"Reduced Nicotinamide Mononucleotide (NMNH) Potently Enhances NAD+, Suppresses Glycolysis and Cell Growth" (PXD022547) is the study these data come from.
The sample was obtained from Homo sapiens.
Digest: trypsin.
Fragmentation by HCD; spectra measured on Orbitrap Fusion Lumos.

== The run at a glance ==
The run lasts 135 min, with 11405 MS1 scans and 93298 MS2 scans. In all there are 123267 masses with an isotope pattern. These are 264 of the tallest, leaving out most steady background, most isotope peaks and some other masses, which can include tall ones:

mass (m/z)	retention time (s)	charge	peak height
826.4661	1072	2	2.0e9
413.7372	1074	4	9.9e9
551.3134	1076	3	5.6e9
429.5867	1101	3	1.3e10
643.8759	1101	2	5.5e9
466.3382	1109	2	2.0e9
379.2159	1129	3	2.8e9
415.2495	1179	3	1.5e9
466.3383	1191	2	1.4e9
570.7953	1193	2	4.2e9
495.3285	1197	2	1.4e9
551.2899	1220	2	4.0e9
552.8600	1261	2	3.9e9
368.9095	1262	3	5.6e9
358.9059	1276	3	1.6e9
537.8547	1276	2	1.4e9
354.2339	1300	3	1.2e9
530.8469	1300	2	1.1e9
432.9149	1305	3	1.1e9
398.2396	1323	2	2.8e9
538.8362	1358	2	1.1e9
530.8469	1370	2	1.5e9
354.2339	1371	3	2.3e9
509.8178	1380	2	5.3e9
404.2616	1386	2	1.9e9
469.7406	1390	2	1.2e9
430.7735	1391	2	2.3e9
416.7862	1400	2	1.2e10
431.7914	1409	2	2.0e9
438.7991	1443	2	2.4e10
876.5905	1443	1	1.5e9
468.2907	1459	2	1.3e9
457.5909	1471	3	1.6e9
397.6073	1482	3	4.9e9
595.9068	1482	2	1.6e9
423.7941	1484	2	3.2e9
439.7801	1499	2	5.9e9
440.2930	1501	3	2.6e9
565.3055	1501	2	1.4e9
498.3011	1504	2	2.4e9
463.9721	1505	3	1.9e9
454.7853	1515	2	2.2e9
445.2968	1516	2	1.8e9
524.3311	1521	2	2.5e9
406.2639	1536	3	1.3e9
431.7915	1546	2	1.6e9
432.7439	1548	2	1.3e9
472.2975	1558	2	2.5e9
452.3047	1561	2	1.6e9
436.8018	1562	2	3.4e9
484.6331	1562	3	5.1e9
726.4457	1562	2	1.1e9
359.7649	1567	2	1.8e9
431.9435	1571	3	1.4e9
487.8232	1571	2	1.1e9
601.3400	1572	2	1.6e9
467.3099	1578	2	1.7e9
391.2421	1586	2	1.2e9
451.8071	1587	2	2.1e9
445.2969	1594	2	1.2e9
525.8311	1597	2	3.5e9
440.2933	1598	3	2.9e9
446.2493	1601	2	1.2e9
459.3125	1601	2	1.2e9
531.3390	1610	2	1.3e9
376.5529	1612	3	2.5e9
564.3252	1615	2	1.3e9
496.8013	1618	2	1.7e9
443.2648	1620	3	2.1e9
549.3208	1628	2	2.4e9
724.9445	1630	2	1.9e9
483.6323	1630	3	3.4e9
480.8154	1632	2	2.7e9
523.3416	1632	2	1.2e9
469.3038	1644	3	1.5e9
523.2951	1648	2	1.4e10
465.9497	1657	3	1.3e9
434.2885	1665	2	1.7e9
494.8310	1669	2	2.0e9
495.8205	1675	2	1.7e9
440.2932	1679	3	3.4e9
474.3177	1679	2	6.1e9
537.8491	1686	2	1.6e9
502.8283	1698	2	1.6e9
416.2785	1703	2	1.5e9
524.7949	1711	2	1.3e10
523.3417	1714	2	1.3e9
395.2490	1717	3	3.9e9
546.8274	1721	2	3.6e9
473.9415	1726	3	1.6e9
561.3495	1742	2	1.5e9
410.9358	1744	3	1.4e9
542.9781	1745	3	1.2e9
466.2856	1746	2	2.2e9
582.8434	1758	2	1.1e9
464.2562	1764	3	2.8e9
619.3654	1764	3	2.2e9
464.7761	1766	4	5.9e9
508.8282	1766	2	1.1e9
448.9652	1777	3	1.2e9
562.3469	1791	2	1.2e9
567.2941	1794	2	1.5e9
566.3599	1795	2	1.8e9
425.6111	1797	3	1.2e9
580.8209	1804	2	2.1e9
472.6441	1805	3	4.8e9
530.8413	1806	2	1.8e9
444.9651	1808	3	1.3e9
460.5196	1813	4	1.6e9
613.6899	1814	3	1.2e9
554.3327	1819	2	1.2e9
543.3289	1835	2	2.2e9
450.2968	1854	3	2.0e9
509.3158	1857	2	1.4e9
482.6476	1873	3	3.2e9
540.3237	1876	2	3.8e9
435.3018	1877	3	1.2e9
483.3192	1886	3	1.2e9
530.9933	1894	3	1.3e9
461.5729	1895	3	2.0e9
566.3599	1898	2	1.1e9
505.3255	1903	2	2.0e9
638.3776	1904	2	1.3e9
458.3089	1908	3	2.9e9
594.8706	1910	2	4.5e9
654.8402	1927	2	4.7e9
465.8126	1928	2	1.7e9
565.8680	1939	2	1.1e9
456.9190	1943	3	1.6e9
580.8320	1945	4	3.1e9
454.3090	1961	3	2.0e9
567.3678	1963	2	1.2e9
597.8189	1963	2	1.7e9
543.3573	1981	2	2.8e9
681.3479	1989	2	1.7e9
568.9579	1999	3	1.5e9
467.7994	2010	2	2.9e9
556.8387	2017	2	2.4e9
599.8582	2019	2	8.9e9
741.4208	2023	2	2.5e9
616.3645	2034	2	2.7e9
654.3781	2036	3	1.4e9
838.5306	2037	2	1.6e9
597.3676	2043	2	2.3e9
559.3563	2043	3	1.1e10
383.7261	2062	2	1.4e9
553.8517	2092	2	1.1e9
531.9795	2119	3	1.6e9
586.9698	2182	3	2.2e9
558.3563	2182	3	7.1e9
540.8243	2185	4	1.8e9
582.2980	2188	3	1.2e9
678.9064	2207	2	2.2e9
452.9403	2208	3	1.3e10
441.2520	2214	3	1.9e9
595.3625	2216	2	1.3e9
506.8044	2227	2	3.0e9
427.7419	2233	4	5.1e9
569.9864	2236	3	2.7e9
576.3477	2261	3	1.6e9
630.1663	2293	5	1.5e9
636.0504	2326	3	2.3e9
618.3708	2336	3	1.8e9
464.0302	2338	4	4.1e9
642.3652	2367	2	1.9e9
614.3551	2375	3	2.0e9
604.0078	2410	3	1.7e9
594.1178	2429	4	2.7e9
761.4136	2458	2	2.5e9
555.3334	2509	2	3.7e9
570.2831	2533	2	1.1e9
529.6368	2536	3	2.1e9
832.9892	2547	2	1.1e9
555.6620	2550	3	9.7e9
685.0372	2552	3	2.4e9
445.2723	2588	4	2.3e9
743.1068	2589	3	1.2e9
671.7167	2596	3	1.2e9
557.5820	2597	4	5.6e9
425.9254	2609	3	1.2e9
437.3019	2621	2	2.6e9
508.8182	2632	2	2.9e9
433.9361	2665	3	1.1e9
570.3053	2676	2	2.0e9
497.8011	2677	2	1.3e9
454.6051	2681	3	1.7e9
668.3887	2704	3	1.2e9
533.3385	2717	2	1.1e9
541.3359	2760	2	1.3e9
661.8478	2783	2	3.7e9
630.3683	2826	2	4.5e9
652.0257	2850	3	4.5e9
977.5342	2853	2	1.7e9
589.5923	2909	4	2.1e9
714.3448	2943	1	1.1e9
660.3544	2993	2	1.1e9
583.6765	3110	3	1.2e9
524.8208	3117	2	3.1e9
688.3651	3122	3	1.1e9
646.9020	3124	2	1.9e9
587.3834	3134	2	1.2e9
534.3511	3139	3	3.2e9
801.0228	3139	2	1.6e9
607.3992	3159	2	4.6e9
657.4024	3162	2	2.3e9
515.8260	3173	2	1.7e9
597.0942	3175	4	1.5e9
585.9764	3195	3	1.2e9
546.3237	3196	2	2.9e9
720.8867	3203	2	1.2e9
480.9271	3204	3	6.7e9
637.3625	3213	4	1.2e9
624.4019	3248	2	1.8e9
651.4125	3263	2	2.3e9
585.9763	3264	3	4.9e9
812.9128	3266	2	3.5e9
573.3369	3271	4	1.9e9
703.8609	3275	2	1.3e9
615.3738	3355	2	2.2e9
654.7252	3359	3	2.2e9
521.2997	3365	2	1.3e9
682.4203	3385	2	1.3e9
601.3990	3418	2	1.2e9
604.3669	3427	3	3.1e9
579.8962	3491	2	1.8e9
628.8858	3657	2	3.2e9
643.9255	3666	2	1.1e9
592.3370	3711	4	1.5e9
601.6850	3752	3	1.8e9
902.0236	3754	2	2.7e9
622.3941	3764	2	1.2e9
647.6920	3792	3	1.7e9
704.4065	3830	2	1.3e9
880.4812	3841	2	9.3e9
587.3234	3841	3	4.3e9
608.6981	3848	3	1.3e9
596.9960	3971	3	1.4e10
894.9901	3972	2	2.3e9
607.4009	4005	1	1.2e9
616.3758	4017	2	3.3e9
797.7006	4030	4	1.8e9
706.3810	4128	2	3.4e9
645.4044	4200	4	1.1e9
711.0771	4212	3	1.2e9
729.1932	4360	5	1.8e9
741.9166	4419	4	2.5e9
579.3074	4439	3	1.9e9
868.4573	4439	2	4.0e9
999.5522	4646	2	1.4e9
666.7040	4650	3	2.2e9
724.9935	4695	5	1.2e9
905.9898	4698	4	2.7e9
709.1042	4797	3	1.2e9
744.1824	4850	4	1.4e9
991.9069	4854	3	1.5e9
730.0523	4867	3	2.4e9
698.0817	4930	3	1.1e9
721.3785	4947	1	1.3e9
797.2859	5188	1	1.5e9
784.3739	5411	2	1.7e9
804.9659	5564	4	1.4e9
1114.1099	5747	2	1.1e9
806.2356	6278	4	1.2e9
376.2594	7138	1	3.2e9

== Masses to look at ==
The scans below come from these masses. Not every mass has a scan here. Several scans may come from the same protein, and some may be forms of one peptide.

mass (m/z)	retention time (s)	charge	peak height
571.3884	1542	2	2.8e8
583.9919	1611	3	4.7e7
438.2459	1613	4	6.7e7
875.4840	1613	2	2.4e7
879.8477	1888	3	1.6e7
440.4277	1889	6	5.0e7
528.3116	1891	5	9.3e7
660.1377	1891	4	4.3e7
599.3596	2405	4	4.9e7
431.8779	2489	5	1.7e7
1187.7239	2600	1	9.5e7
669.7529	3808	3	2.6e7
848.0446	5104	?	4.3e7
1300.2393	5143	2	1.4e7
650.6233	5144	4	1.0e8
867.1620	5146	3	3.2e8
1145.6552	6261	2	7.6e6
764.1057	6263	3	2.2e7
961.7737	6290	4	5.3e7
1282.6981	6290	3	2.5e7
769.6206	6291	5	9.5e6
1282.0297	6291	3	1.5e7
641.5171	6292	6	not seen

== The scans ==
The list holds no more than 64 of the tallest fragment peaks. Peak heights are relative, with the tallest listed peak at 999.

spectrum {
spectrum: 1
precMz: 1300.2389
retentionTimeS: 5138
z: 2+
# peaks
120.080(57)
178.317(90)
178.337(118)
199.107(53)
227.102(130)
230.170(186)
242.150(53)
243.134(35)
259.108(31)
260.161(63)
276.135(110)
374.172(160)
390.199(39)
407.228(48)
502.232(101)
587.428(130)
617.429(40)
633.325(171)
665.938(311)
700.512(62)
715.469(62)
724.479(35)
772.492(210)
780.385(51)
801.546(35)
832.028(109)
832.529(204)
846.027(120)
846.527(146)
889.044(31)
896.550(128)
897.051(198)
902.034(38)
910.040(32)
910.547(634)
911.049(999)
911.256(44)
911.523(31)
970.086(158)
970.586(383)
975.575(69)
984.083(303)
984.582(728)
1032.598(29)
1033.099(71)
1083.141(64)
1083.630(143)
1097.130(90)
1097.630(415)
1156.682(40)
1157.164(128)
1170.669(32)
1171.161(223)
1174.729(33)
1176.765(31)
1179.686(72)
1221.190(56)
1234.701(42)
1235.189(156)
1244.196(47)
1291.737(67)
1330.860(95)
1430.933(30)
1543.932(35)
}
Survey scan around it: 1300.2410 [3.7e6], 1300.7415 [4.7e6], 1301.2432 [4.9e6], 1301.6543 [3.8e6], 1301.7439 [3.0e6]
Best candidate: (tmt)-K(tmt)LTGK(tmt)DVNFEFPEFQL (99%)
Protein: Small ribosomal subunit protein eS7 (RPS7, P62081)
Annotation: imm F 120.080, intact tag 230.170, y2-H2O 242.150, y2-NH3 243.134, y2 260.161, internal EFP 374.172, y3-NH3 390.199, y3 407.228, internal PEFQ 502.232, b1 587.428, y5 633.325, b2 700.512, b8 2+ 772.492, y6 780.385, b9 2+ 846.027, b9 2+ 13C 846.527, b10-NH3 2+ 902.034, b10 2+ 910.547, b10 2+ 13C 911.049, b11-NH3 2+ 975.575, b11 2+ 984.083, b13 2+ 1097.130, b14 2+ 1170.669, b15 2+ 1234.701, prec-NH3 2+ 1291.737, b6 1330.860

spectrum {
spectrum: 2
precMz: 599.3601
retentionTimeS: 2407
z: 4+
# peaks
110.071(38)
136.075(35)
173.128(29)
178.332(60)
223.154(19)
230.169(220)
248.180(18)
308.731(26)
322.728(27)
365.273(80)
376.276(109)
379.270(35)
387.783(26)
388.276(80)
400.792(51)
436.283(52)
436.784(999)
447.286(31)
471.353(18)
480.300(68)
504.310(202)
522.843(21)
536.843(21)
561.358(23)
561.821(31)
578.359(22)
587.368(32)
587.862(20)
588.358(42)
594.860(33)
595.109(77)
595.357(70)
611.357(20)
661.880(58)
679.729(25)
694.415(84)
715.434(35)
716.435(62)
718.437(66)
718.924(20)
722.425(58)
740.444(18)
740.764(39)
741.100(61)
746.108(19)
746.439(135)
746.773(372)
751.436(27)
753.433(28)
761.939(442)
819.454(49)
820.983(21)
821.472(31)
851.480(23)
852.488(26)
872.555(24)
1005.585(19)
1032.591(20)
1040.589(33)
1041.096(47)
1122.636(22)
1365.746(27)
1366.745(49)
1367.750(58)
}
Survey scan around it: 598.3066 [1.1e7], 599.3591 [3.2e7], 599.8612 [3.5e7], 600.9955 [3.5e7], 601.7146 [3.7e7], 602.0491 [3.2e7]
Best candidate: (tmt)-GK(tmt)IN(deam)SITVDNC(cam)K(tmt)K(tmt) (99%)
Protein: Adenylyl cyclase-associated protein 1 (CAP1, Q01518)
Annotation: intact tag 230.169, b2 2+ 322.728, y1 376.276, b3 2+ 379.270, b4 2+ 436.784, y3 2+ 447.286, internal K(tmt)I 471.353, b5 2+ 480.300, y4 2+ 504.310, b6 2+ 536.843, y5 2+ 561.821, b7-H2O 2+ 578.359, b7 2+ 587.368, prec-H2O 4+ 594.860, prec-NH3 4+ 595.109, prec-NH3 4+ 13C 595.357, y6 2+ 611.357, y7 2+ 661.880, b9 2+ 694.415, b10 2+ 751.436, y9 2+ 761.939, y10 2+ 819.454, b4 872.555, y5 1122.636

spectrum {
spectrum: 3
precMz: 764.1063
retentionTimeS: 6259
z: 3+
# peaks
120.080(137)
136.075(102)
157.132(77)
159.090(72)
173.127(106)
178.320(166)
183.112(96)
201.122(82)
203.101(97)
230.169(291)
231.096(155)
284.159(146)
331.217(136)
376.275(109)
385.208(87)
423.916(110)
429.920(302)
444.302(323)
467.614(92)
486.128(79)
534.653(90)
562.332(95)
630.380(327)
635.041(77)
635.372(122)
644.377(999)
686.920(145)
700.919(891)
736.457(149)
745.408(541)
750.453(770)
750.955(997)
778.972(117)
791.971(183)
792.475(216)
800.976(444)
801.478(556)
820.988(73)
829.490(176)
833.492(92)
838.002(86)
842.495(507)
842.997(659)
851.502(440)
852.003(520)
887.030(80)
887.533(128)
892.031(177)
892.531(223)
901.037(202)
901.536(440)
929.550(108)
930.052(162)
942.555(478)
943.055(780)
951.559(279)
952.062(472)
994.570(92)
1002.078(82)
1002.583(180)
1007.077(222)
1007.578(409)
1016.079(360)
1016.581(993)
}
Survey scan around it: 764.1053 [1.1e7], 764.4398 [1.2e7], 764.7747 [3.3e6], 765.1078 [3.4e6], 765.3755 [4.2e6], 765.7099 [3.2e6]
Best candidate: (tmt)-TLWN(deam)GQK(tmt)LVTTVTEIAG (99%)
Protein: Adenylyl cyclase-associated protein 1 (CAP1, Q01518)
Annotation: imm W 159.090, internal VT-CO 173.127, internal VT-H2O 183.112, internal VT 201.122, internal TT 203.101, intact tag 230.169, internal TE 231.096, b1 331.217, b2 444.302, b3 630.380, b7-H2O 2+ 635.372, b7 2+ 644.377, b8 2+ 700.919, b4 745.408, b9 2+ 750.453, b9 2+ 13C 750.955, b10-H2O 2+ 791.971, b10-H2O 2+ 13C 792.475, b10 2+ 800.976, b10 2+ 13C 801.478, b11-H2O 2+ 842.495, b11-H2O 2+ 13C 842.997, b11 2+ 851.502, b11 2+ 13C 852.003, b12-H2O 2+ 892.031, b12-H2O 2+ 13C 892.531, b12 2+ 901.037, b13-H2O 2+ 942.555, b13-H2O 2+ 13C 943.055, b13 2+ 951.559, b13 2+ 13C 952.062, b14-H2O 2+ 1007.077, b14-H2O 2+ 13C 1007.578, b14 2+ 1016.079

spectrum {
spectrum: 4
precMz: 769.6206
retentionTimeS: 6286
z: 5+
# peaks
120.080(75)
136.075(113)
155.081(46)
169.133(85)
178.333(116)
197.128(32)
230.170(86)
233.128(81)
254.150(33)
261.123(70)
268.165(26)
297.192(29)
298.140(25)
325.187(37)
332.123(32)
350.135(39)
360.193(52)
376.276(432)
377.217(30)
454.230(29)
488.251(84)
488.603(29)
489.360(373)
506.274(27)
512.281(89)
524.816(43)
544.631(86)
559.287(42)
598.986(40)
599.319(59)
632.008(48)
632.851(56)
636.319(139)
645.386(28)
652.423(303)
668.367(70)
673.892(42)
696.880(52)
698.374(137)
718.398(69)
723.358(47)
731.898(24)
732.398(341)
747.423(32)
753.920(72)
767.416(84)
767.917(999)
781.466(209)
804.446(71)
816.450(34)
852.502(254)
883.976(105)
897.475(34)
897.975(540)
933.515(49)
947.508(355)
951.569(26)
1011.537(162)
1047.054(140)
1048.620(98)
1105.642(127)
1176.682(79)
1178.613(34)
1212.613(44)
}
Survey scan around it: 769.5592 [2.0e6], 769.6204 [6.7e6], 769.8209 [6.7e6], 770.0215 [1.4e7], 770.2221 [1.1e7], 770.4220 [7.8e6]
Best candidate: (tmt)-GYADSPSK(tmt)AGAAPYVQAFDSLLAGPVAEYLK(tmt) (99%)
Protein: Adenylyl cyclase-associated protein 1 (CAP1, Q01518)
Annotation: imm F 120.080, imm Y 136.075, internal GP 155.081, internal PV-CO 169.133, internal PV 197.128, intact tag 230.170, internal PY-CO 233.128, internal GPV 254.150, internal PY 261.123, internal PVA 268.165, internal AGPV 325.187, internal YAD 350.135, internal PYV 360.193, y1 376.276, internal PYVQ 488.251, y2 489.360, y7 2+ 524.816, internal PYVQA 559.287, b8 2+ 632.851, b4 636.319, y10 2+ 645.386, y3 652.423, b9 2+ 668.367, b10 2+ 696.880, b5 723.358, b11 2+ 732.398, b12 2+ 767.917, y4 781.466, b13 2+ 816.450, y5 852.502, b14 2+ 897.975, b15 2+ 947.508, y6 951.569, b16 2+ 1011.537, b17 2+ 1047.054, y7 1048.620, y8 1105.642, y9 1176.682, b20-H2O 2+ 1212.613

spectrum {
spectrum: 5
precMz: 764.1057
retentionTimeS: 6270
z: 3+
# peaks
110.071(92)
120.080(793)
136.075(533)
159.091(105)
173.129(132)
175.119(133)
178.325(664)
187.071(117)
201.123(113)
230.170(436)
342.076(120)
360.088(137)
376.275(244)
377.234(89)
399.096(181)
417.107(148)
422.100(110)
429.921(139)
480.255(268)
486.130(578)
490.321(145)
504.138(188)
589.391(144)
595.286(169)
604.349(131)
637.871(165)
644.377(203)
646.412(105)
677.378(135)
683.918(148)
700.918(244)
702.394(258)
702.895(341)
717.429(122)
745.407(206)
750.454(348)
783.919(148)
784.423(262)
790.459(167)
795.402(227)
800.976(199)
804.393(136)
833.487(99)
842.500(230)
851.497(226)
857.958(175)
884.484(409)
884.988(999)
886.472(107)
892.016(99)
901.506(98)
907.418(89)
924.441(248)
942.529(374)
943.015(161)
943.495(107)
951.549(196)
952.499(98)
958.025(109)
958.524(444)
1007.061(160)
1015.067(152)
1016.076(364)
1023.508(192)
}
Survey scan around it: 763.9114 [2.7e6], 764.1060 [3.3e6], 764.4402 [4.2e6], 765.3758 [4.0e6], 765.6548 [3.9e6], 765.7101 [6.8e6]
Same precursor as scan 3 and at about the same time. Recurring here: that scan's b4, b7 2+, b8 2+, b9 2+, b10 2+, b11 2+, b13 2+ and b14 2+.
Best candidate: (tmt)-TLWN(deam)GQK(tmt)LVTTVTEIAG (95%)
Protein: Adenylyl cyclase-associated protein 1 (CAP1, Q01518)
Annotation: imm W 159.091, intact tag 230.170, b7 2+ 644.377, b8 2+ 700.918, b4 745.407, b9 2+ 750.454, b5-H2O 784.423, b10 2+ 800.976, b11-H2O 2+ 842.500, b11 2+ 851.497, b12-H2O 2+ 892.016, b13 2+ 951.549, b14-H2O 2+ 1007.061, b14 2+ 1016.076

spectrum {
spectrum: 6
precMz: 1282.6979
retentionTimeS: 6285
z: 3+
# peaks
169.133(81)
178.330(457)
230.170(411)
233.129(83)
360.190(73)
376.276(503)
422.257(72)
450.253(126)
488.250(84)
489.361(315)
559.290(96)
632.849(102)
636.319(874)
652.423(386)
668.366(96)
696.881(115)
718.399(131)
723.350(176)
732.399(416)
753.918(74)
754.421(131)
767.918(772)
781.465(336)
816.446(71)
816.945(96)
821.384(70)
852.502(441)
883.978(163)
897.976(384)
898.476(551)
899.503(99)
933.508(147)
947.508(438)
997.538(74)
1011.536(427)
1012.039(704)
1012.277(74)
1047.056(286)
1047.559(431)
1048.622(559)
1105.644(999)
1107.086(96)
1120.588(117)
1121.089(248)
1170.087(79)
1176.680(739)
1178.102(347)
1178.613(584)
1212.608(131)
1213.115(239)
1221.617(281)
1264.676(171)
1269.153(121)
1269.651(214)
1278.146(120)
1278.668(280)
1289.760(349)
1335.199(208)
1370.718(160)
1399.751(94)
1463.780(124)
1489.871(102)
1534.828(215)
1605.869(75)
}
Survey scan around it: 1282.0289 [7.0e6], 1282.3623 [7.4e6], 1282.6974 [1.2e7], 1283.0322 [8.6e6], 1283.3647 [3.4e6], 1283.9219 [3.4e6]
Best candidate: (tmt)-GYADSPSK(tmt)AGAAPYVQAFDSLLAGPVAEYLK(tmt) selected as M+2 (99%)
Protein: Adenylyl cyclase-associated protein 1 (CAP1, Q01518)
Annotation: intact tag 230.170, internal PYV 360.190, y1 376.276, a2 422.257, b2 450.253, internal PYVQ 488.250, y2 489.361, internal PYVQA 559.290, b8 2+ 632.849, b4 636.319, y3 652.423, b9 2+ 668.366, b10 2+ 696.881, b5 723.350, b11 2+ 732.399, b12 2+ 767.918, y4 781.465, b13 2+ 816.446, b13 2+ 13C 816.945, y5 852.502, b14 2+ 897.976, b14 2+ 13C 898.476, b15 2+ 947.508, b16 2+ 1011.536, b16 2+ 13C 1012.039, b17 2+ 1047.056, b17 2+ 13C 1047.559, y7 1048.622, y8 1105.644, b18 2+ 1120.588, b18 2+ 13C 1121.089, y9 1176.680, b19 2+ 1178.102, b19 2+ 13C 1178.613, b20-H2O 2+ 1212.608, b20-NH3 2+ 1213.115, b20 2+ 1221.617, b21-H2O 2+ 1269.153, b21-NH3 2+ 1269.651, y10 1289.760, b11 1463.780, y12 1489.871, b12 1534.828

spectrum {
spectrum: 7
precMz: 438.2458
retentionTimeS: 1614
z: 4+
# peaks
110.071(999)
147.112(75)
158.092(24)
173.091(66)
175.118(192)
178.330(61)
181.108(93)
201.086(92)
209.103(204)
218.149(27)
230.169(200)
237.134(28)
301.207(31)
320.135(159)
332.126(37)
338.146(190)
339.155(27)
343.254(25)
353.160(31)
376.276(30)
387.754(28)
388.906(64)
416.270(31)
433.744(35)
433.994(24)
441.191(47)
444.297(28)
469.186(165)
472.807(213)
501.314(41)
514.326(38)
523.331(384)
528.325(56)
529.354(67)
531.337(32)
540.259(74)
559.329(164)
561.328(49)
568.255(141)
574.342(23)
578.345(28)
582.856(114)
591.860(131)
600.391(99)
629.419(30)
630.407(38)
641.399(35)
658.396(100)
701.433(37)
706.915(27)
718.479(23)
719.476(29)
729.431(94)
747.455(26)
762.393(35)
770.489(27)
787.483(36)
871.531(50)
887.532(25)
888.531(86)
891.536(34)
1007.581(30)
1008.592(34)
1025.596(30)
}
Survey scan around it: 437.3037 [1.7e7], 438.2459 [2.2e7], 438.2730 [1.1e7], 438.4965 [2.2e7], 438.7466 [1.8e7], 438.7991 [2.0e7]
Best candidate: HAEMVHTGLK(tmt)LER (99%)
Protein: Adenylyl cyclase-associated protein 1 (CAP1, Q01518)
Annotation: imm H 110.071, y1-NH3 158.092, internal AE-CO 173.091, y1 175.118, a2 181.108, internal AE 201.086, b2 209.103, intact tag 230.169, internal VH 237.134, b3-H2O 320.135, internal AEM 332.126, b3 338.146, b6 2+ 353.160, y4 2+ 387.754, prec-H2O 4+ 433.744, prec-H2O 4+ 13C 433.994, a4 441.191, y5 2+ 444.297, b4 469.186, y6 2+ 472.807, y7-H2O 2+ 514.326, y7 2+ 523.331, a5 540.259, b5 568.255, y8-H2O 2+ 582.856, y8 2+ 591.860, internal K(tmt)LE 600.391, internal TGLK(tmt) 629.419, y9 2+ 641.399, y10 2+ 706.915

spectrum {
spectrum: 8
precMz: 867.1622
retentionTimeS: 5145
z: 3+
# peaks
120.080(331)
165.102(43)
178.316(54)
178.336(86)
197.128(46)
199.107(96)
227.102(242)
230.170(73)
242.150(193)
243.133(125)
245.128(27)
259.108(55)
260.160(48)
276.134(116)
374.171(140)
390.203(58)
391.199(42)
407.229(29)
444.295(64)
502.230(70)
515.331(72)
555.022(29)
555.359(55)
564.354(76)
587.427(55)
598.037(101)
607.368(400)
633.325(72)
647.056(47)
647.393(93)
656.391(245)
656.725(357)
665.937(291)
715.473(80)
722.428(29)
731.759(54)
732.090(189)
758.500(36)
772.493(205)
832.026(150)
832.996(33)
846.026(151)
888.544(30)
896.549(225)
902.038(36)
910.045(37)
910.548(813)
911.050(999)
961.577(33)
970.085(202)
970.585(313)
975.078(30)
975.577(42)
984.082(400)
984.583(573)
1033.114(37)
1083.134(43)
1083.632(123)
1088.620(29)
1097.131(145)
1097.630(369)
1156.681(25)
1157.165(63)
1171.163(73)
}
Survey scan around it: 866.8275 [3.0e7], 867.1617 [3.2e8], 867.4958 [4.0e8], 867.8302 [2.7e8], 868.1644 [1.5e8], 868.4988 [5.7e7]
The same neutral mass as scan 1, at another charge and at about the same time. Recurring here: scan 1's b8 2+, b9 2+, b10 2+, b11 2+, b13 2+, y2, y3 and y5.
Best candidate: (tmt)-K(tmt)LTGK(tmt)DVNFEFPEFQL (99%)
Protein: Small ribosomal subunit protein eS7 (RPS7, P62081)
Annotation: imm F 120.080, intact tag 230.170, y2-H2O 242.150, y2-NH3 243.133, y2 260.160, internal EFP 374.171, y3-NH3 390.203, y3 407.229, internal PEFQ 502.230, b1 587.427, y5 633.325, b6 2+ 665.937, b7 2+ 715.473, b8 2+ 772.493, b9 2+ 846.026, b10-NH3 2+ 902.038, b10 2+ 910.548, b10 2+ 13C 911.050, b11-H2O 2+ 975.078, b11-NH3 2+ 975.577, b11 2+ 984.082, b11 2+ 13C 984.583, b13-NH3 2+ 1088.620, b13 2+ 1097.131, b13 2+ 13C 1097.630

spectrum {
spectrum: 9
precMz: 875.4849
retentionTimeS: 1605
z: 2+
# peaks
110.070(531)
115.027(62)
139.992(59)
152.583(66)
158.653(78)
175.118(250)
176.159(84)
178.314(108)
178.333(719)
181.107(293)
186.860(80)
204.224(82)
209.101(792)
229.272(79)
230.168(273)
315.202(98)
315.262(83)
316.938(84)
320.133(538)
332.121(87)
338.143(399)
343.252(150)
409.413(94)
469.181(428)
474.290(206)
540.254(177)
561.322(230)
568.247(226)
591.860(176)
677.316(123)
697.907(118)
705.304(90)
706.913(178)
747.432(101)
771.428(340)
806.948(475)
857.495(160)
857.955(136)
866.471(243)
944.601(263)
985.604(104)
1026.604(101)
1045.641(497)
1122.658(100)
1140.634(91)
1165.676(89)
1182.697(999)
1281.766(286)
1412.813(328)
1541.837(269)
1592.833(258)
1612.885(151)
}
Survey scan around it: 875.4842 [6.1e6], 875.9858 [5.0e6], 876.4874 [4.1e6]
Same neutral mass as scan 7, at another charge and at about the same time. Shared peaks include that scan's b2, b3, b4, b5, y1, y8 2+ and y10 2+.
Best candidate: HAEMVHTGLK(tmt)LER (99%)
Protein: Adenylyl cyclase-associated protein 1 (CAP1, Q01518)
Annotation: imm H 110.070, y1 175.118, a2 181.107, b2 209.101, intact tag 230.168, b3-H2O 320.133, b3 338.143, b4 469.181, a5 540.254, b5 568.247, y8 2+ 591.860, a6 677.316, y10-H2O 2+ 697.907, b6 705.304, y10 2+ 706.913, y11 2+ 771.428, y12 2+ 806.948, prec-H2O 2+ 866.471, y6 944.601, y7 1045.641, y8-NH3 1165.676, y8 1182.697, y9 1281.766, y10 1412.813, y11 1541.837, y12 1612.885

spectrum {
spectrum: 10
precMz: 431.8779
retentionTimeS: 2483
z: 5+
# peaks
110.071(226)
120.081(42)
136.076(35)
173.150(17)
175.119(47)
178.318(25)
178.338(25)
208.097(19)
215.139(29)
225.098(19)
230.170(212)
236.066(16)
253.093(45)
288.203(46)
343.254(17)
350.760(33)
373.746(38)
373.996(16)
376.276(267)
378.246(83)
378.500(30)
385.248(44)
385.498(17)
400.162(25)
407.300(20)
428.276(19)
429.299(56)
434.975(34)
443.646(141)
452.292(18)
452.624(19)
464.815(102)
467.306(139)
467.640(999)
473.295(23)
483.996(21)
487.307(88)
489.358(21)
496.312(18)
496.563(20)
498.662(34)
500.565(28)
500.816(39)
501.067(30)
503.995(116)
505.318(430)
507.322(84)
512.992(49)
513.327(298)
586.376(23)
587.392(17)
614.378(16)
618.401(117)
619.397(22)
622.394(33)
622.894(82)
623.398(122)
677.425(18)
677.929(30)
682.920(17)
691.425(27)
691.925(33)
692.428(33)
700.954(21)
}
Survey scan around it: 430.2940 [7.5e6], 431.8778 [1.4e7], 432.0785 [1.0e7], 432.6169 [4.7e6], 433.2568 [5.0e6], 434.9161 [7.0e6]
Best candidate: (tmt)-LK(tmt)LDK(tmt)DHLEK(tmt) (99%)
Protein: Tryptophan--tRNA ligase, mitochondrial (WARS2, Q9UGM6)
Annotation: imm H 110.071, internal DH-CO 225.098, intact tag 230.170, internal DH 253.093, b1 343.254, b2 2+ 350.760, y1 376.276, b3 2+ 407.300, prec-H2O 5+ 428.276, b5 3+ 429.299, b4 2+ 464.815, b6 3+ 467.640, internal DK(tmt) 473.295, y2-H2O 487.307, y2 505.318, b7 3+ 513.327, internal K(tmt)LD 586.376, y6 2+ 614.378, y3 618.401, b6 2+ 700.954

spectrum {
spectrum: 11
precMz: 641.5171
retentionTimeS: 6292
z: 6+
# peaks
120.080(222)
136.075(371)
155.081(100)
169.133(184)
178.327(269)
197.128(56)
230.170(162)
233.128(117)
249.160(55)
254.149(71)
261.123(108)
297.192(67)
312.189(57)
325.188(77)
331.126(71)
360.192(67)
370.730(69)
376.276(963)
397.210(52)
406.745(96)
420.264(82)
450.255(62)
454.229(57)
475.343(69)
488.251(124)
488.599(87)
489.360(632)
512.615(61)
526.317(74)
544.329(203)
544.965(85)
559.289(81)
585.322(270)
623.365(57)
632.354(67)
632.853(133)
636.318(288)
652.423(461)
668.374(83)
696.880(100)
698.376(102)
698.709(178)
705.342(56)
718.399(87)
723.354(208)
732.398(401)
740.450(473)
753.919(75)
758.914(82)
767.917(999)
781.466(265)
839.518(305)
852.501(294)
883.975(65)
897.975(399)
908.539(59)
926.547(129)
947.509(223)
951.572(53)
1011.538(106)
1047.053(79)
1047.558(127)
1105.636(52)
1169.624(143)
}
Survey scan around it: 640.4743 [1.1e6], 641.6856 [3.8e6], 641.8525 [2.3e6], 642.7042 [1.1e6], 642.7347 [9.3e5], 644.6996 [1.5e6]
The same neutral mass as scan 4, at another charge and at about the same time. Recurring here: that scan's b17 2+, y1, y2, y3, y4, y5, y6 and y8.
Best candidate: (tmt)-GYADSPSK(tmt)AGAAPYVQAFDSLLAGPVAEYLK(tmt) (99%)
Protein: Adenylyl cyclase-associated protein 1 (CAP1, Q01518)
Annotation: imm F 120.080, imm Y 136.075, internal GP 155.081, internal PV-CO 169.133, internal PV 197.128, intact tag 230.170, internal PY-CO 233.128, internal GPV 254.149, internal PY 261.123, internal AGPV 325.188, internal PYV 360.192, y1 376.276, internal PVAE 397.210, b2 450.255, internal PYVQ 488.251, y2 489.360, internal PYVQA 559.289, b8 2+ 632.853, b4 636.318, y3 652.423, b9 2+ 668.374, b10 2+ 696.880, b5-H2O 705.342, b5 723.354, b11 2+ 732.398, b12-H2O 2+ 758.914, b12 2+ 767.917, y4 781.466, y5 852.501, b14 2+ 897.975, b15 2+ 947.509, y6 951.572, b16 2+ 1011.538, b17 2+ 1047.053, b17 2+ 13C 1047.558, y8 1105.636

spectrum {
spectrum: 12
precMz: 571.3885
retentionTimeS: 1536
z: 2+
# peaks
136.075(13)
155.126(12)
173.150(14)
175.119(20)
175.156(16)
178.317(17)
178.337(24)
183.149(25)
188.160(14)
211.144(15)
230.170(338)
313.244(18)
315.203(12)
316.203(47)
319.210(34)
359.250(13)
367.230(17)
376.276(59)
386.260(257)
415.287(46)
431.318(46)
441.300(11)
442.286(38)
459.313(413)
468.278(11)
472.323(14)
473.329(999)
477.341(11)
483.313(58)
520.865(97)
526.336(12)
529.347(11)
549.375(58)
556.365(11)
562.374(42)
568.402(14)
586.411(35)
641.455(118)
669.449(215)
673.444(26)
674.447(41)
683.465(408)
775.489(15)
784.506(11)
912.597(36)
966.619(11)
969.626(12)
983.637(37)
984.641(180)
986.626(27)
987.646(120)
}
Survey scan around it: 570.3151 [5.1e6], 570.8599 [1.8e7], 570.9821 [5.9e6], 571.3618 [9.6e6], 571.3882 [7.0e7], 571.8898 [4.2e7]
Best candidate: unassigned

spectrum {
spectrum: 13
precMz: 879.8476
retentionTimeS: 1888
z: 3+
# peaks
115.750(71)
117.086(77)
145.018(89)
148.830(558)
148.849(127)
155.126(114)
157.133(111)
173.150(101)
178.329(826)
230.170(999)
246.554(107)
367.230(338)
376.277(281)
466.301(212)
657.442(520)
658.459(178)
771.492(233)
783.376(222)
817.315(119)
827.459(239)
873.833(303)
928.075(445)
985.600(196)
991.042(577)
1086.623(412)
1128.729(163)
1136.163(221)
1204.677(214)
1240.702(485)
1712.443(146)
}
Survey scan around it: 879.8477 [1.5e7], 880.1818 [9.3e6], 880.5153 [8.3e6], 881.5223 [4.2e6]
Best candidate: (tmt)-HVSDDMK(tmt)THK(tmt)NPALK(tmt) (99%)
Protein: Adenylyl cyclase-associated protein 1 (CAP1, Q01518)
Annotation: intact tag 230.170, b1 367.230, y1 376.277, b2 466.301, y4 657.442, y5 771.492, b5 783.376, prec-H2O 3+ 873.833, y10 2+ 928.075, y11 2+ 985.600, b11 2+ 991.042, y13 2+ 1086.623, y6 1128.729, y14 2+ 1136.163

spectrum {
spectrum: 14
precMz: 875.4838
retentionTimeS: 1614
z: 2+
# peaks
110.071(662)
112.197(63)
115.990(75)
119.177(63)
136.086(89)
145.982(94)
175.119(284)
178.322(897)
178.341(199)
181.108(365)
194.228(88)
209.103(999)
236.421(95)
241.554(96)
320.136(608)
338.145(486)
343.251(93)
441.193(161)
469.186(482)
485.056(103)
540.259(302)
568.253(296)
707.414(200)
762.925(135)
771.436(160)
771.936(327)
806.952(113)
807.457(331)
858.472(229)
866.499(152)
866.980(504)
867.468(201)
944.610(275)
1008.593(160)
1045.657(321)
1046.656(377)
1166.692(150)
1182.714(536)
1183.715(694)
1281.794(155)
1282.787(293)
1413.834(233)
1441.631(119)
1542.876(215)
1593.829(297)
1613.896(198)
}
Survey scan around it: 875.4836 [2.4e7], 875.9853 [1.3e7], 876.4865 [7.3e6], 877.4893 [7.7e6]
The same neutral mass as scan 7, in a different charge state and at about the same time. Shared peaks include scan 7's b2, b3, b4, b5 and y1.
Best candidate: HAEMVHTGLK(tmt)LER (99%)
Protein: Adenylyl cyclase-associated protein 1 (CAP1, Q01518)
Annotation: imm H 110.071, y1 175.119, a2 181.108, b2 209.103, b3-H2O 320.136, b3 338.145, a4 441.193, b4 469.186, a5 540.259, b5 568.253, y11-NH3 2+ 762.925, y11 2+ 771.436, y12 2+ 806.952, y6 944.610, y7 1045.657, y7 13C 1046.656, y8 1182.714, y8 13C 1183.715

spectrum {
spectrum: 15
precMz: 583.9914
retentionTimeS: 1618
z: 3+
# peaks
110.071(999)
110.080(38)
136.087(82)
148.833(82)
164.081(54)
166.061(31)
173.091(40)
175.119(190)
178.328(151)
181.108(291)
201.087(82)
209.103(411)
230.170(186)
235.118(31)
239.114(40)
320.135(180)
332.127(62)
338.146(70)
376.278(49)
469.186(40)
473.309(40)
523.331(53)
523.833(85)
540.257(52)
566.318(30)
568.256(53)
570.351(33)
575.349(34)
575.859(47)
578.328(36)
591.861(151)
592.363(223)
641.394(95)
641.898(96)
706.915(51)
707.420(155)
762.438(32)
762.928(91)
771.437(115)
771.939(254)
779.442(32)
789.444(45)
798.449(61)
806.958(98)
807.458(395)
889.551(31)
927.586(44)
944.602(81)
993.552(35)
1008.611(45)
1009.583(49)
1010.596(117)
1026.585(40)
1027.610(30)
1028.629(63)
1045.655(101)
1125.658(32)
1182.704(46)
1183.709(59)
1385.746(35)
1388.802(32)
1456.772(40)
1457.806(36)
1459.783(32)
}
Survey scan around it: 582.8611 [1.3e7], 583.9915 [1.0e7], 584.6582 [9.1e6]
The same neutral mass as scan 14, in a different charge state and at about the same time. Shared peaks include scan 14's b4, b5, y1, y6, y7, y8, y11 2+ and y12 2+.
Best candidate: HAEMVHTGLK(tmt)LER (99%)
Protein: Adenylyl cyclase-associated protein 1 (CAP1, Q01518)
Annotation: imm H 110.071, internal AE-CO 173.091, y1 175.119, a2 181.108, internal AE 201.087, b2 209.103, intact tag 230.170, internal HT 239.114, b3-H2O 320.135, internal AEM 332.127, b3 338.146, b4 469.186, y7 2+ 523.331, a5 540.257, b5 568.256, y8 2+ 591.861, y9 2+ 641.394, y9 2+ 13C 641.898, y10 2+ 706.915, y11-H2O 2+ 762.438, y11-NH3 2+ 762.928, y11 2+ 771.437, y12-NH3 2+ 798.449, y12 2+ 806.958, y6-NH3 927.586, y6 944.602, y7-NH3 1028.629, y7 1045.655, y8 1182.704, y8 13C 1183.709

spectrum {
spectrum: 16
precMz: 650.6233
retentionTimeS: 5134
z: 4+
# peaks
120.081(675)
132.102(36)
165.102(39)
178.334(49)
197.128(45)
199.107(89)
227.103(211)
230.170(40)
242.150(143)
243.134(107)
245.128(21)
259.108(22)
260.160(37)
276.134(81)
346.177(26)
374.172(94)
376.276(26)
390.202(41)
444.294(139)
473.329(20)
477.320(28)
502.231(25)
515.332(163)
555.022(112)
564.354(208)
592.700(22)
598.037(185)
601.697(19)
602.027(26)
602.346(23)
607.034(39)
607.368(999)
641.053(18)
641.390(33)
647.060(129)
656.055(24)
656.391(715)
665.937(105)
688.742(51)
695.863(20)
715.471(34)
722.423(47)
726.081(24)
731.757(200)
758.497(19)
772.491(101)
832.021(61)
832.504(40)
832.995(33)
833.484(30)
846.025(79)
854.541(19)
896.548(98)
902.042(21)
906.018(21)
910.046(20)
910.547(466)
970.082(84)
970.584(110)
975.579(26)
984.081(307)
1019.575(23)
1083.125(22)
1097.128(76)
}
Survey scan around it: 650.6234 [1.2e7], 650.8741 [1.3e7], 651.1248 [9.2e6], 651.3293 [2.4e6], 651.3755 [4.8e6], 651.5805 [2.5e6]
The same neutral mass as scan 8, in a different charge state and at about the same time. Recurring here: scan 8's b6 2+, b7 2+, b8 2+, b9 2+, b10 2+, b11 2+, b13 2+ and y2.
Best candidate: (tmt)-K(tmt)LTGK(tmt)DVNFEFPEFQL (99%)
Protein: Small ribosomal subunit protein eS7 (RPS7, P62081)
Annotation: imm F 120.081, y1 132.102, internal PE-CO 199.107, internal PE 227.103, intact tag 230.170, y2-H2O 242.150, y2-NH3 243.134, internal FP 245.128, y2 260.160, internal FQ 276.134, internal EFP 374.172, y3-NH3 390.202, b6 3+ 444.294, b7 3+ 477.320, internal PEFQ 502.231, b8 3+ 515.332, b9 3+ 564.354, b10 3+ 607.368, b11 3+ 656.391, b6 2+ 665.937, b12 3+ 688.742, b7 2+ 715.471, b13 3+ 731.757, b8 2+ 772.491, b9 2+ 846.025, b10-NH3 2+ 902.042, b10 2+ 910.547, b11 2+ 984.081, b13 2+ 1097.128

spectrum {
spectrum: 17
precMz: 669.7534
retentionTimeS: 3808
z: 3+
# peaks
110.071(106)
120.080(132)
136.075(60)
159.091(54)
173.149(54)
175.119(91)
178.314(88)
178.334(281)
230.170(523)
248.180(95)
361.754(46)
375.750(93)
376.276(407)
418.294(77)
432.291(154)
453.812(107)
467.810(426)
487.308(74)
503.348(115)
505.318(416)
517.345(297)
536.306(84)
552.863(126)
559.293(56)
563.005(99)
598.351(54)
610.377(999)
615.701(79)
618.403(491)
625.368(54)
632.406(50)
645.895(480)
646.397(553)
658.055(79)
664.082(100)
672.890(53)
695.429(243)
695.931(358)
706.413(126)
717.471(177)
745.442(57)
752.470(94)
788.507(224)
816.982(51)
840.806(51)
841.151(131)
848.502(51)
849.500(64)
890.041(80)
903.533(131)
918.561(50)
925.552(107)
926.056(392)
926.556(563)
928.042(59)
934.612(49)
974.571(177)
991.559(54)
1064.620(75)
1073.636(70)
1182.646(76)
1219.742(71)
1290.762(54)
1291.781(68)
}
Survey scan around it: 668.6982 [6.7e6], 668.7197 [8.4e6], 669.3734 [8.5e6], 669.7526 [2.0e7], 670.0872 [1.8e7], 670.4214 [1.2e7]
Best candidate: (tmt)-YK(tmt)LAVADAVIEK(tmt) (99%)
Protein: Tryptophan--tRNA ligase, mitochondrial (WARS2, Q9UGM6)
Annotation: imm Y 136.075, intact tag 230.170, b2 2+ 375.750, y1 376.276, b3 2+ 432.291, b4 2+ 467.810, y2-H2O 487.308, y2 505.318, b5 2+ 517.345, b6 2+ 552.863, b7 2+ 610.377, y3 618.403, b8 2+ 645.895, b8 2+ 13C 646.397, prec-NH3 3+ 664.082, b9 2+ 695.429, b9 2+ 13C 695.931, y4 717.471, y5 788.507, y6 903.533, b4 934.612, y7 974.571, y8 1073.636, b7 1219.742

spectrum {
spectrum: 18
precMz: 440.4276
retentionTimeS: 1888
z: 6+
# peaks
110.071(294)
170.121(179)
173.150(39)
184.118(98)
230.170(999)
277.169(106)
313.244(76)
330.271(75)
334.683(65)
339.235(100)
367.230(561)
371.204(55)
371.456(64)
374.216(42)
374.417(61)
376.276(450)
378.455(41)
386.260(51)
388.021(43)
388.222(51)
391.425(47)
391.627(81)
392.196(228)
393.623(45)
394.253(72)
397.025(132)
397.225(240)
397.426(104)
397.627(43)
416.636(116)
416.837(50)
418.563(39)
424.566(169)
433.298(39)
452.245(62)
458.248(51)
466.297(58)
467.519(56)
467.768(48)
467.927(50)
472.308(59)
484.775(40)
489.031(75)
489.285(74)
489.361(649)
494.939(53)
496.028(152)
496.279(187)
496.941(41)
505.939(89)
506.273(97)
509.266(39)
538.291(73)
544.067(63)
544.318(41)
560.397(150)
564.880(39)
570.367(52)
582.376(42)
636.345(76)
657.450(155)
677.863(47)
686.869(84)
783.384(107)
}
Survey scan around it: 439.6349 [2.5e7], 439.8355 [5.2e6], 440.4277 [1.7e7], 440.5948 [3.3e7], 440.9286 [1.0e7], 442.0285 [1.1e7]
The same neutral mass as scan 13, at another charge and at about the same time. Shared peaks include that scan's b1, b2, b5, y1 and y4.
Best candidate: (tmt)-HVSDDMK(tmt)THK(tmt)NPALK(tmt) (99%)
Protein: Adenylyl cyclase-associated protein 1 (CAP1, Q01518)
Annotation: imm H 110.071, b1 2+ 184.118, intact tag 230.170, b3 2+ 277.169, b4 2+ 334.683, a1 339.235, b1 367.230, y1 376.276, b5 2+ 392.196, b7 3+ 424.566, b8 3+ 458.248, b2 466.297, internal K(tmt)N 472.308, y2 489.361, y3 560.397, y6 2+ 564.880, b7 2+ 636.345, y4 657.450, b8-H2O 2+ 677.863, b8 2+ 686.869, b5 783.384

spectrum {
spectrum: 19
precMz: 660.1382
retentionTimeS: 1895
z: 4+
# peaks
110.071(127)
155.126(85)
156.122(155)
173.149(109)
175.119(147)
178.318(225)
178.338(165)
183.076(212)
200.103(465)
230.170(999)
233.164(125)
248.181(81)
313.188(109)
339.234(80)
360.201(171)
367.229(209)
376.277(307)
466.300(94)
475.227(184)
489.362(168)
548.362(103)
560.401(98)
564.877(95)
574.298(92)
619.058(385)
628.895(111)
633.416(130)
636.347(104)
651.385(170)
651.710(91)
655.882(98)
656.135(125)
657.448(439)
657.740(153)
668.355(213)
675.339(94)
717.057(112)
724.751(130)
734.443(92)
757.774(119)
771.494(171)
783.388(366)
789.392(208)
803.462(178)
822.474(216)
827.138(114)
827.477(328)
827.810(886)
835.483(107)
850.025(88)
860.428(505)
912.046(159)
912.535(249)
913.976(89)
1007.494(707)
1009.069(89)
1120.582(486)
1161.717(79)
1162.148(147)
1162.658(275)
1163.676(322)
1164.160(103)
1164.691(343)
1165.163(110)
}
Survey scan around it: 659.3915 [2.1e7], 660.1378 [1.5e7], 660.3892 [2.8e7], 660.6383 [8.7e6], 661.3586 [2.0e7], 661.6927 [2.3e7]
Same neutral mass as scan 18, at another charge and at about the same time. Shared peaks include scan 18's b2, b5, b7 2+, y1, y2, y3, y4 and y6 2+.
Best candidate: (tmt)-HVSDDMK(tmt)THK(tmt)NPALK(tmt) (99%)
Protein: Adenylyl cyclase-associated protein 1 (CAP1, Q01518)
Annotation: imm H 110.071, intact tag 230.170, a1 339.234, b1 367.229, y1 376.277, b2 466.300, y2 489.362, y3 560.401, y6 2+ 564.877, y10 3+ 619.058, y7 2+ 633.416, b7 2+ 636.347, prec-NH3 4+ 655.882, prec-NH3 4+ 13C 656.135, y4 657.448, b4 668.355, b13 3+ 717.057, y13 3+ 724.751, y14 3+ 757.774, y5 771.494, b5 783.388

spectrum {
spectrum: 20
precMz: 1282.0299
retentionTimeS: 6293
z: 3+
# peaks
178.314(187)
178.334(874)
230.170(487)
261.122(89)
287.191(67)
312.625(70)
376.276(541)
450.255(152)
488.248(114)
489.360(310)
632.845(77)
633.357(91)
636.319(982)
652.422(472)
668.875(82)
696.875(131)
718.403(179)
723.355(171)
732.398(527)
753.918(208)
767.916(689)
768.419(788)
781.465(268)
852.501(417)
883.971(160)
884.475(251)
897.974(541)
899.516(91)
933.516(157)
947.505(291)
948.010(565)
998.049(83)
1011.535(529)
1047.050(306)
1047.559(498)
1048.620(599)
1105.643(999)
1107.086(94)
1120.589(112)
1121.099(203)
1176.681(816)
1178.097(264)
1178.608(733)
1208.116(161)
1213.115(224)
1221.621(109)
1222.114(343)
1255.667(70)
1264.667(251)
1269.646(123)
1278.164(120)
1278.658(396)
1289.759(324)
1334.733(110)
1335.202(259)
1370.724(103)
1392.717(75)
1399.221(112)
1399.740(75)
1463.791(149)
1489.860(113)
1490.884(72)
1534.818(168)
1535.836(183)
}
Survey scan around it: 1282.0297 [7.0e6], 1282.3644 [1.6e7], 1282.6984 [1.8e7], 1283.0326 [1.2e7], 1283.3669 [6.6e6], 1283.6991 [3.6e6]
Same neutral mass as scan 4, at another charge and at about the same time. Shared peaks include that scan's y1, y2, y3, y4, y5, y7, y8 and y9.
Best candidate: (tmt)-GYADSPSK(tmt)AGAAPYVQAFDSLLAGPVAEYLK(tmt) (99%)
Protein: Adenylyl cyclase-associated protein 1 (CAP1, Q01518)
Annotation: intact tag 230.170, internal PY 261.122, b1 287.191, y1 376.276, b2 450.255, internal PYVQ 488.248, y2 489.360, b8 2+ 632.845, b4 636.319, y3 652.422, b10 2+ 696.875, b5 723.355, b11 2+ 732.398, b12 2+ 767.916, b12 2+ 13C 768.419, y4 781.465, y5 852.501, b14 2+ 897.974, b15 2+ 947.505, b15 2+ 13C 948.010, b16 2+ 1011.535, b17 2+ 1047.050, b17 2+ 13C 1047.559, y7 1048.620, y8 1105.643, b18 2+ 1120.589, b18 2+ 13C 1121.099, y9 1176.681, b19 2+ 1178.097, b20-NH3 2+ 1213.115, b20 2+ 1221.621, b21-NH3 2+ 1269.646, b21 2+ 1278.164, y10 1289.759, b11 1463.791, y12 1489.860, b12 1534.818

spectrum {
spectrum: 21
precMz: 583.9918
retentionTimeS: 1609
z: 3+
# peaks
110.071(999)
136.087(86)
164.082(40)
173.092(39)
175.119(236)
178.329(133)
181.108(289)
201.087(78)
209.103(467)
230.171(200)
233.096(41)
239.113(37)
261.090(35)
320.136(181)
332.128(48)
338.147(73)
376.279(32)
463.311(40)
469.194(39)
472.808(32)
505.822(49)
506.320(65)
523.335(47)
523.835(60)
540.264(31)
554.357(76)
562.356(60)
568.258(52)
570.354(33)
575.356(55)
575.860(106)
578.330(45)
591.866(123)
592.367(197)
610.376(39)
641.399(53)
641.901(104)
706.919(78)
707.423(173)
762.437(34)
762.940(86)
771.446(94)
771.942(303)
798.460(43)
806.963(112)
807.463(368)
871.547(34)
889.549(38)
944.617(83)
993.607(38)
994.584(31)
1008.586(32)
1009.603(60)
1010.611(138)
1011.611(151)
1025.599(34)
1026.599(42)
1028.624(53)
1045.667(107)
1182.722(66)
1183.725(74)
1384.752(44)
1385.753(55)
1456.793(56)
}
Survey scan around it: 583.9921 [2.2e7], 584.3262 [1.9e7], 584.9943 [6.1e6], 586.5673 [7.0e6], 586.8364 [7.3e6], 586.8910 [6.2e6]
Same neutral mass as scan 7, at another charge and at about the same time. Recurring here: that scan's b4, b5, y1, y6 2+, y7 2+, y8 2+, y9 2+ and y10 2+.
Best candidate: HAEMVHTGLK(tmt)LER (99%)
Protein: Adenylyl cyclase-associated protein 1 (CAP1, Q01518)
Annotation: imm H 110.071, internal AE-CO 173.092, y1 175.119, a2 181.108, internal AE 201.087, b2 209.103, intact tag 230.171, internal EM-CO 233.096, internal HT 239.113, internal EM 261.090, b3-H2O 320.136, internal AEM 332.128, b3 338.147, b4 469.194, y6 2+ 472.808, y7 2+ 523.335, y7 2+ 13C 523.835, a5 540.264, b5 568.258, prec-NH3 3+ 578.330, y8 2+ 591.866, y9 2+ 641.399, y10 2+ 706.919, y11-H2O 2+ 762.437, y11-NH3 2+ 762.940, y11 2+ 771.446, y12-NH3 2+ 798.460, y12 2+ 806.963, y6 944.617, y7-NH3 1028.624, y7 1045.667, y8 1182.722, y8 13C 1183.725

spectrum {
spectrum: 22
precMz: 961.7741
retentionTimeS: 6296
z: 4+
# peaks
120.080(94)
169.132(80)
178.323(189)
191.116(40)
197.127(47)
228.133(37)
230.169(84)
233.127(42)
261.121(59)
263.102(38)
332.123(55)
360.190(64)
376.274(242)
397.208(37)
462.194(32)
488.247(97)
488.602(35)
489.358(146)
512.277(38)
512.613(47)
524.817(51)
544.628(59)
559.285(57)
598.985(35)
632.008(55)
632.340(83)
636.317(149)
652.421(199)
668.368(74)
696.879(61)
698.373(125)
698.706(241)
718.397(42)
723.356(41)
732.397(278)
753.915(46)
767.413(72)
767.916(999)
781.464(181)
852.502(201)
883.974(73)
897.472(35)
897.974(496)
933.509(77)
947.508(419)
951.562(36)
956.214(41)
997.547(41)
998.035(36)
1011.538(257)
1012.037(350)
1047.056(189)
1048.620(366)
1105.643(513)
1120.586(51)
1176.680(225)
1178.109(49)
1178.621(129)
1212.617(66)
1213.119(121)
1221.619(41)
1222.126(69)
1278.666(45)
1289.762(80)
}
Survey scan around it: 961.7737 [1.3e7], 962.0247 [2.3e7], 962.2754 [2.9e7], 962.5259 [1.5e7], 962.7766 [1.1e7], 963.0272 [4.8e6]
The same neutral mass as scan 20, at another charge and at about the same time. Shared peaks include that scan's y2, y3, y4, y5, y7, y8, y9 and y10.
Best candidate: (tmt)-GYADSPSK(tmt)AGAAPYVQAFDSLLAGPVAEYLK(tmt) (99%)
Protein: Adenylyl cyclase-associated protein 1 (CAP1, Q01518)
Annotation: imm F 120.080, internal PV-CO 169.132, internal PV 197.127, internal VQ 228.133, intact tag 230.169, internal PY-CO 233.127, internal PY 261.121, internal FD 263.102, internal PYV 360.190, y1 376.274, internal PVAE 397.208, internal PYVQ 488.247, y2 489.358, y7 2+ 524.817, internal PYVQA 559.285, b4 636.317, y3 652.421, b9 2+ 668.368, b10 2+ 696.879, b5 723.356, b11 2+ 732.397, b12 2+ 767.916, y4 781.464, y5 852.502, b14 2+ 897.974, b15 2+ 947.508, y6 951.562, b16 2+ 1011.538, b16 2+ 13C 1012.037, b17 2+ 1047.056, y7 1048.620, y8 1105.643, b18 2+ 1120.586, y9 1176.680, b19 2+ 1178.109, b20-H2O 2+ 1212.617, b20-H2O 2+ 13C 1213.119, b20 2+ 1221.619, b20 2+ 13C 1222.126, y10 1289.762

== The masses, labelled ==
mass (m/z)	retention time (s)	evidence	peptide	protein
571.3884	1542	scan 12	unknown	-
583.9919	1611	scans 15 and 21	HAEMVHTGLK(tmt)LER	CAP1
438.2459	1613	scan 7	HAEMVHTGLK(tmt)LER	CAP1
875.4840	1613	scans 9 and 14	HAEMVHTGLK(tmt)LER	CAP1
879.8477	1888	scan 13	(tmt)-HVSDDMK(tmt)THK(tmt)NPALK(tmt)	CAP1
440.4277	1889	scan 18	(tmt)-HVSDDMK(tmt)THK(tmt)NPALK(tmt)	CAP1
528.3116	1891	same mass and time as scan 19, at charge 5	(tmt)-HVSDDMK(tmt)THK(tmt)NPALK(tmt)	CAP1
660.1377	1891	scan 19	(tmt)-HVSDDMK(tmt)THK(tmt)NPALK(tmt)	CAP1
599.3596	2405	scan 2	(tmt)-GK(tmt)IN(deam)SITVDNC(cam)K(tmt)K(tmt)	CAP1
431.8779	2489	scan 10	(tmt)-LK(tmt)LDK(tmt)DHLEK(tmt)	WARS2
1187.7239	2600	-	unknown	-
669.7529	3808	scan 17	(tmt)-YK(tmt)LAVADAVIEK(tmt)	WARS2
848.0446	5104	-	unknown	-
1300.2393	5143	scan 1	(tmt)-K(tmt)LTGK(tmt)DVNFEFPEFQL	RPS7
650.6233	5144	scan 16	(tmt)-K(tmt)LTGK(tmt)DVNFEFPEFQL	RPS7
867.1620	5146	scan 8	(tmt)-K(tmt)LTGK(tmt)DVNFEFPEFQL	RPS7
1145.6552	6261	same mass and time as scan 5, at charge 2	(tmt)-TLWN(deam)GQK(tmt)LVTTVTEIAG	CAP1
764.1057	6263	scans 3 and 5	(tmt)-TLWN(deam)GQK(tmt)LVTTVTEIAG	CAP1
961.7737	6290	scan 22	(tmt)-GYADSPSK(tmt)AGAAPYVQAFDSLLAGPVAEYLK(tmt)	CAP1
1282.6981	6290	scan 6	(tmt)-GYADSPSK(tmt)AGAAPYVQAFDSLLAGPVAEYLK(tmt) selected as M+2	CAP1
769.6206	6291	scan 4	(tmt)-GYADSPSK(tmt)AGAAPYVQAFDSLLAGPVAEYLK(tmt)	CAP1
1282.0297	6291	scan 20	(tmt)-GYADSPSK(tmt)AGAAPYVQAFDSLLAGPVAEYLK(tmt)	CAP1
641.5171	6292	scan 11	(tmt)-GYADSPSK(tmt)AGAAPYVQAFDSLLAGPVAEYLK(tmt)	CAP1

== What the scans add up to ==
- Scans 2, 3, 4, 5, 6, 7, 9, 11, 13, 14, 15, 18, 19, 20, 21 and 22: 5 peptides of Adenylyl cyclase-associated protein 1 (CAP1, Q01518). These scans cover residues 30-60, 72-84, 273-287, 365-377 and 459-475 of its 475 residues.
- Scans 10 and 17: 2 peptides of Tryptophan--tRNA ligase, mitochondrial (WARS2, Q9UGM6). These scans cover residues 302-313 and 324-333 of its 360 residues.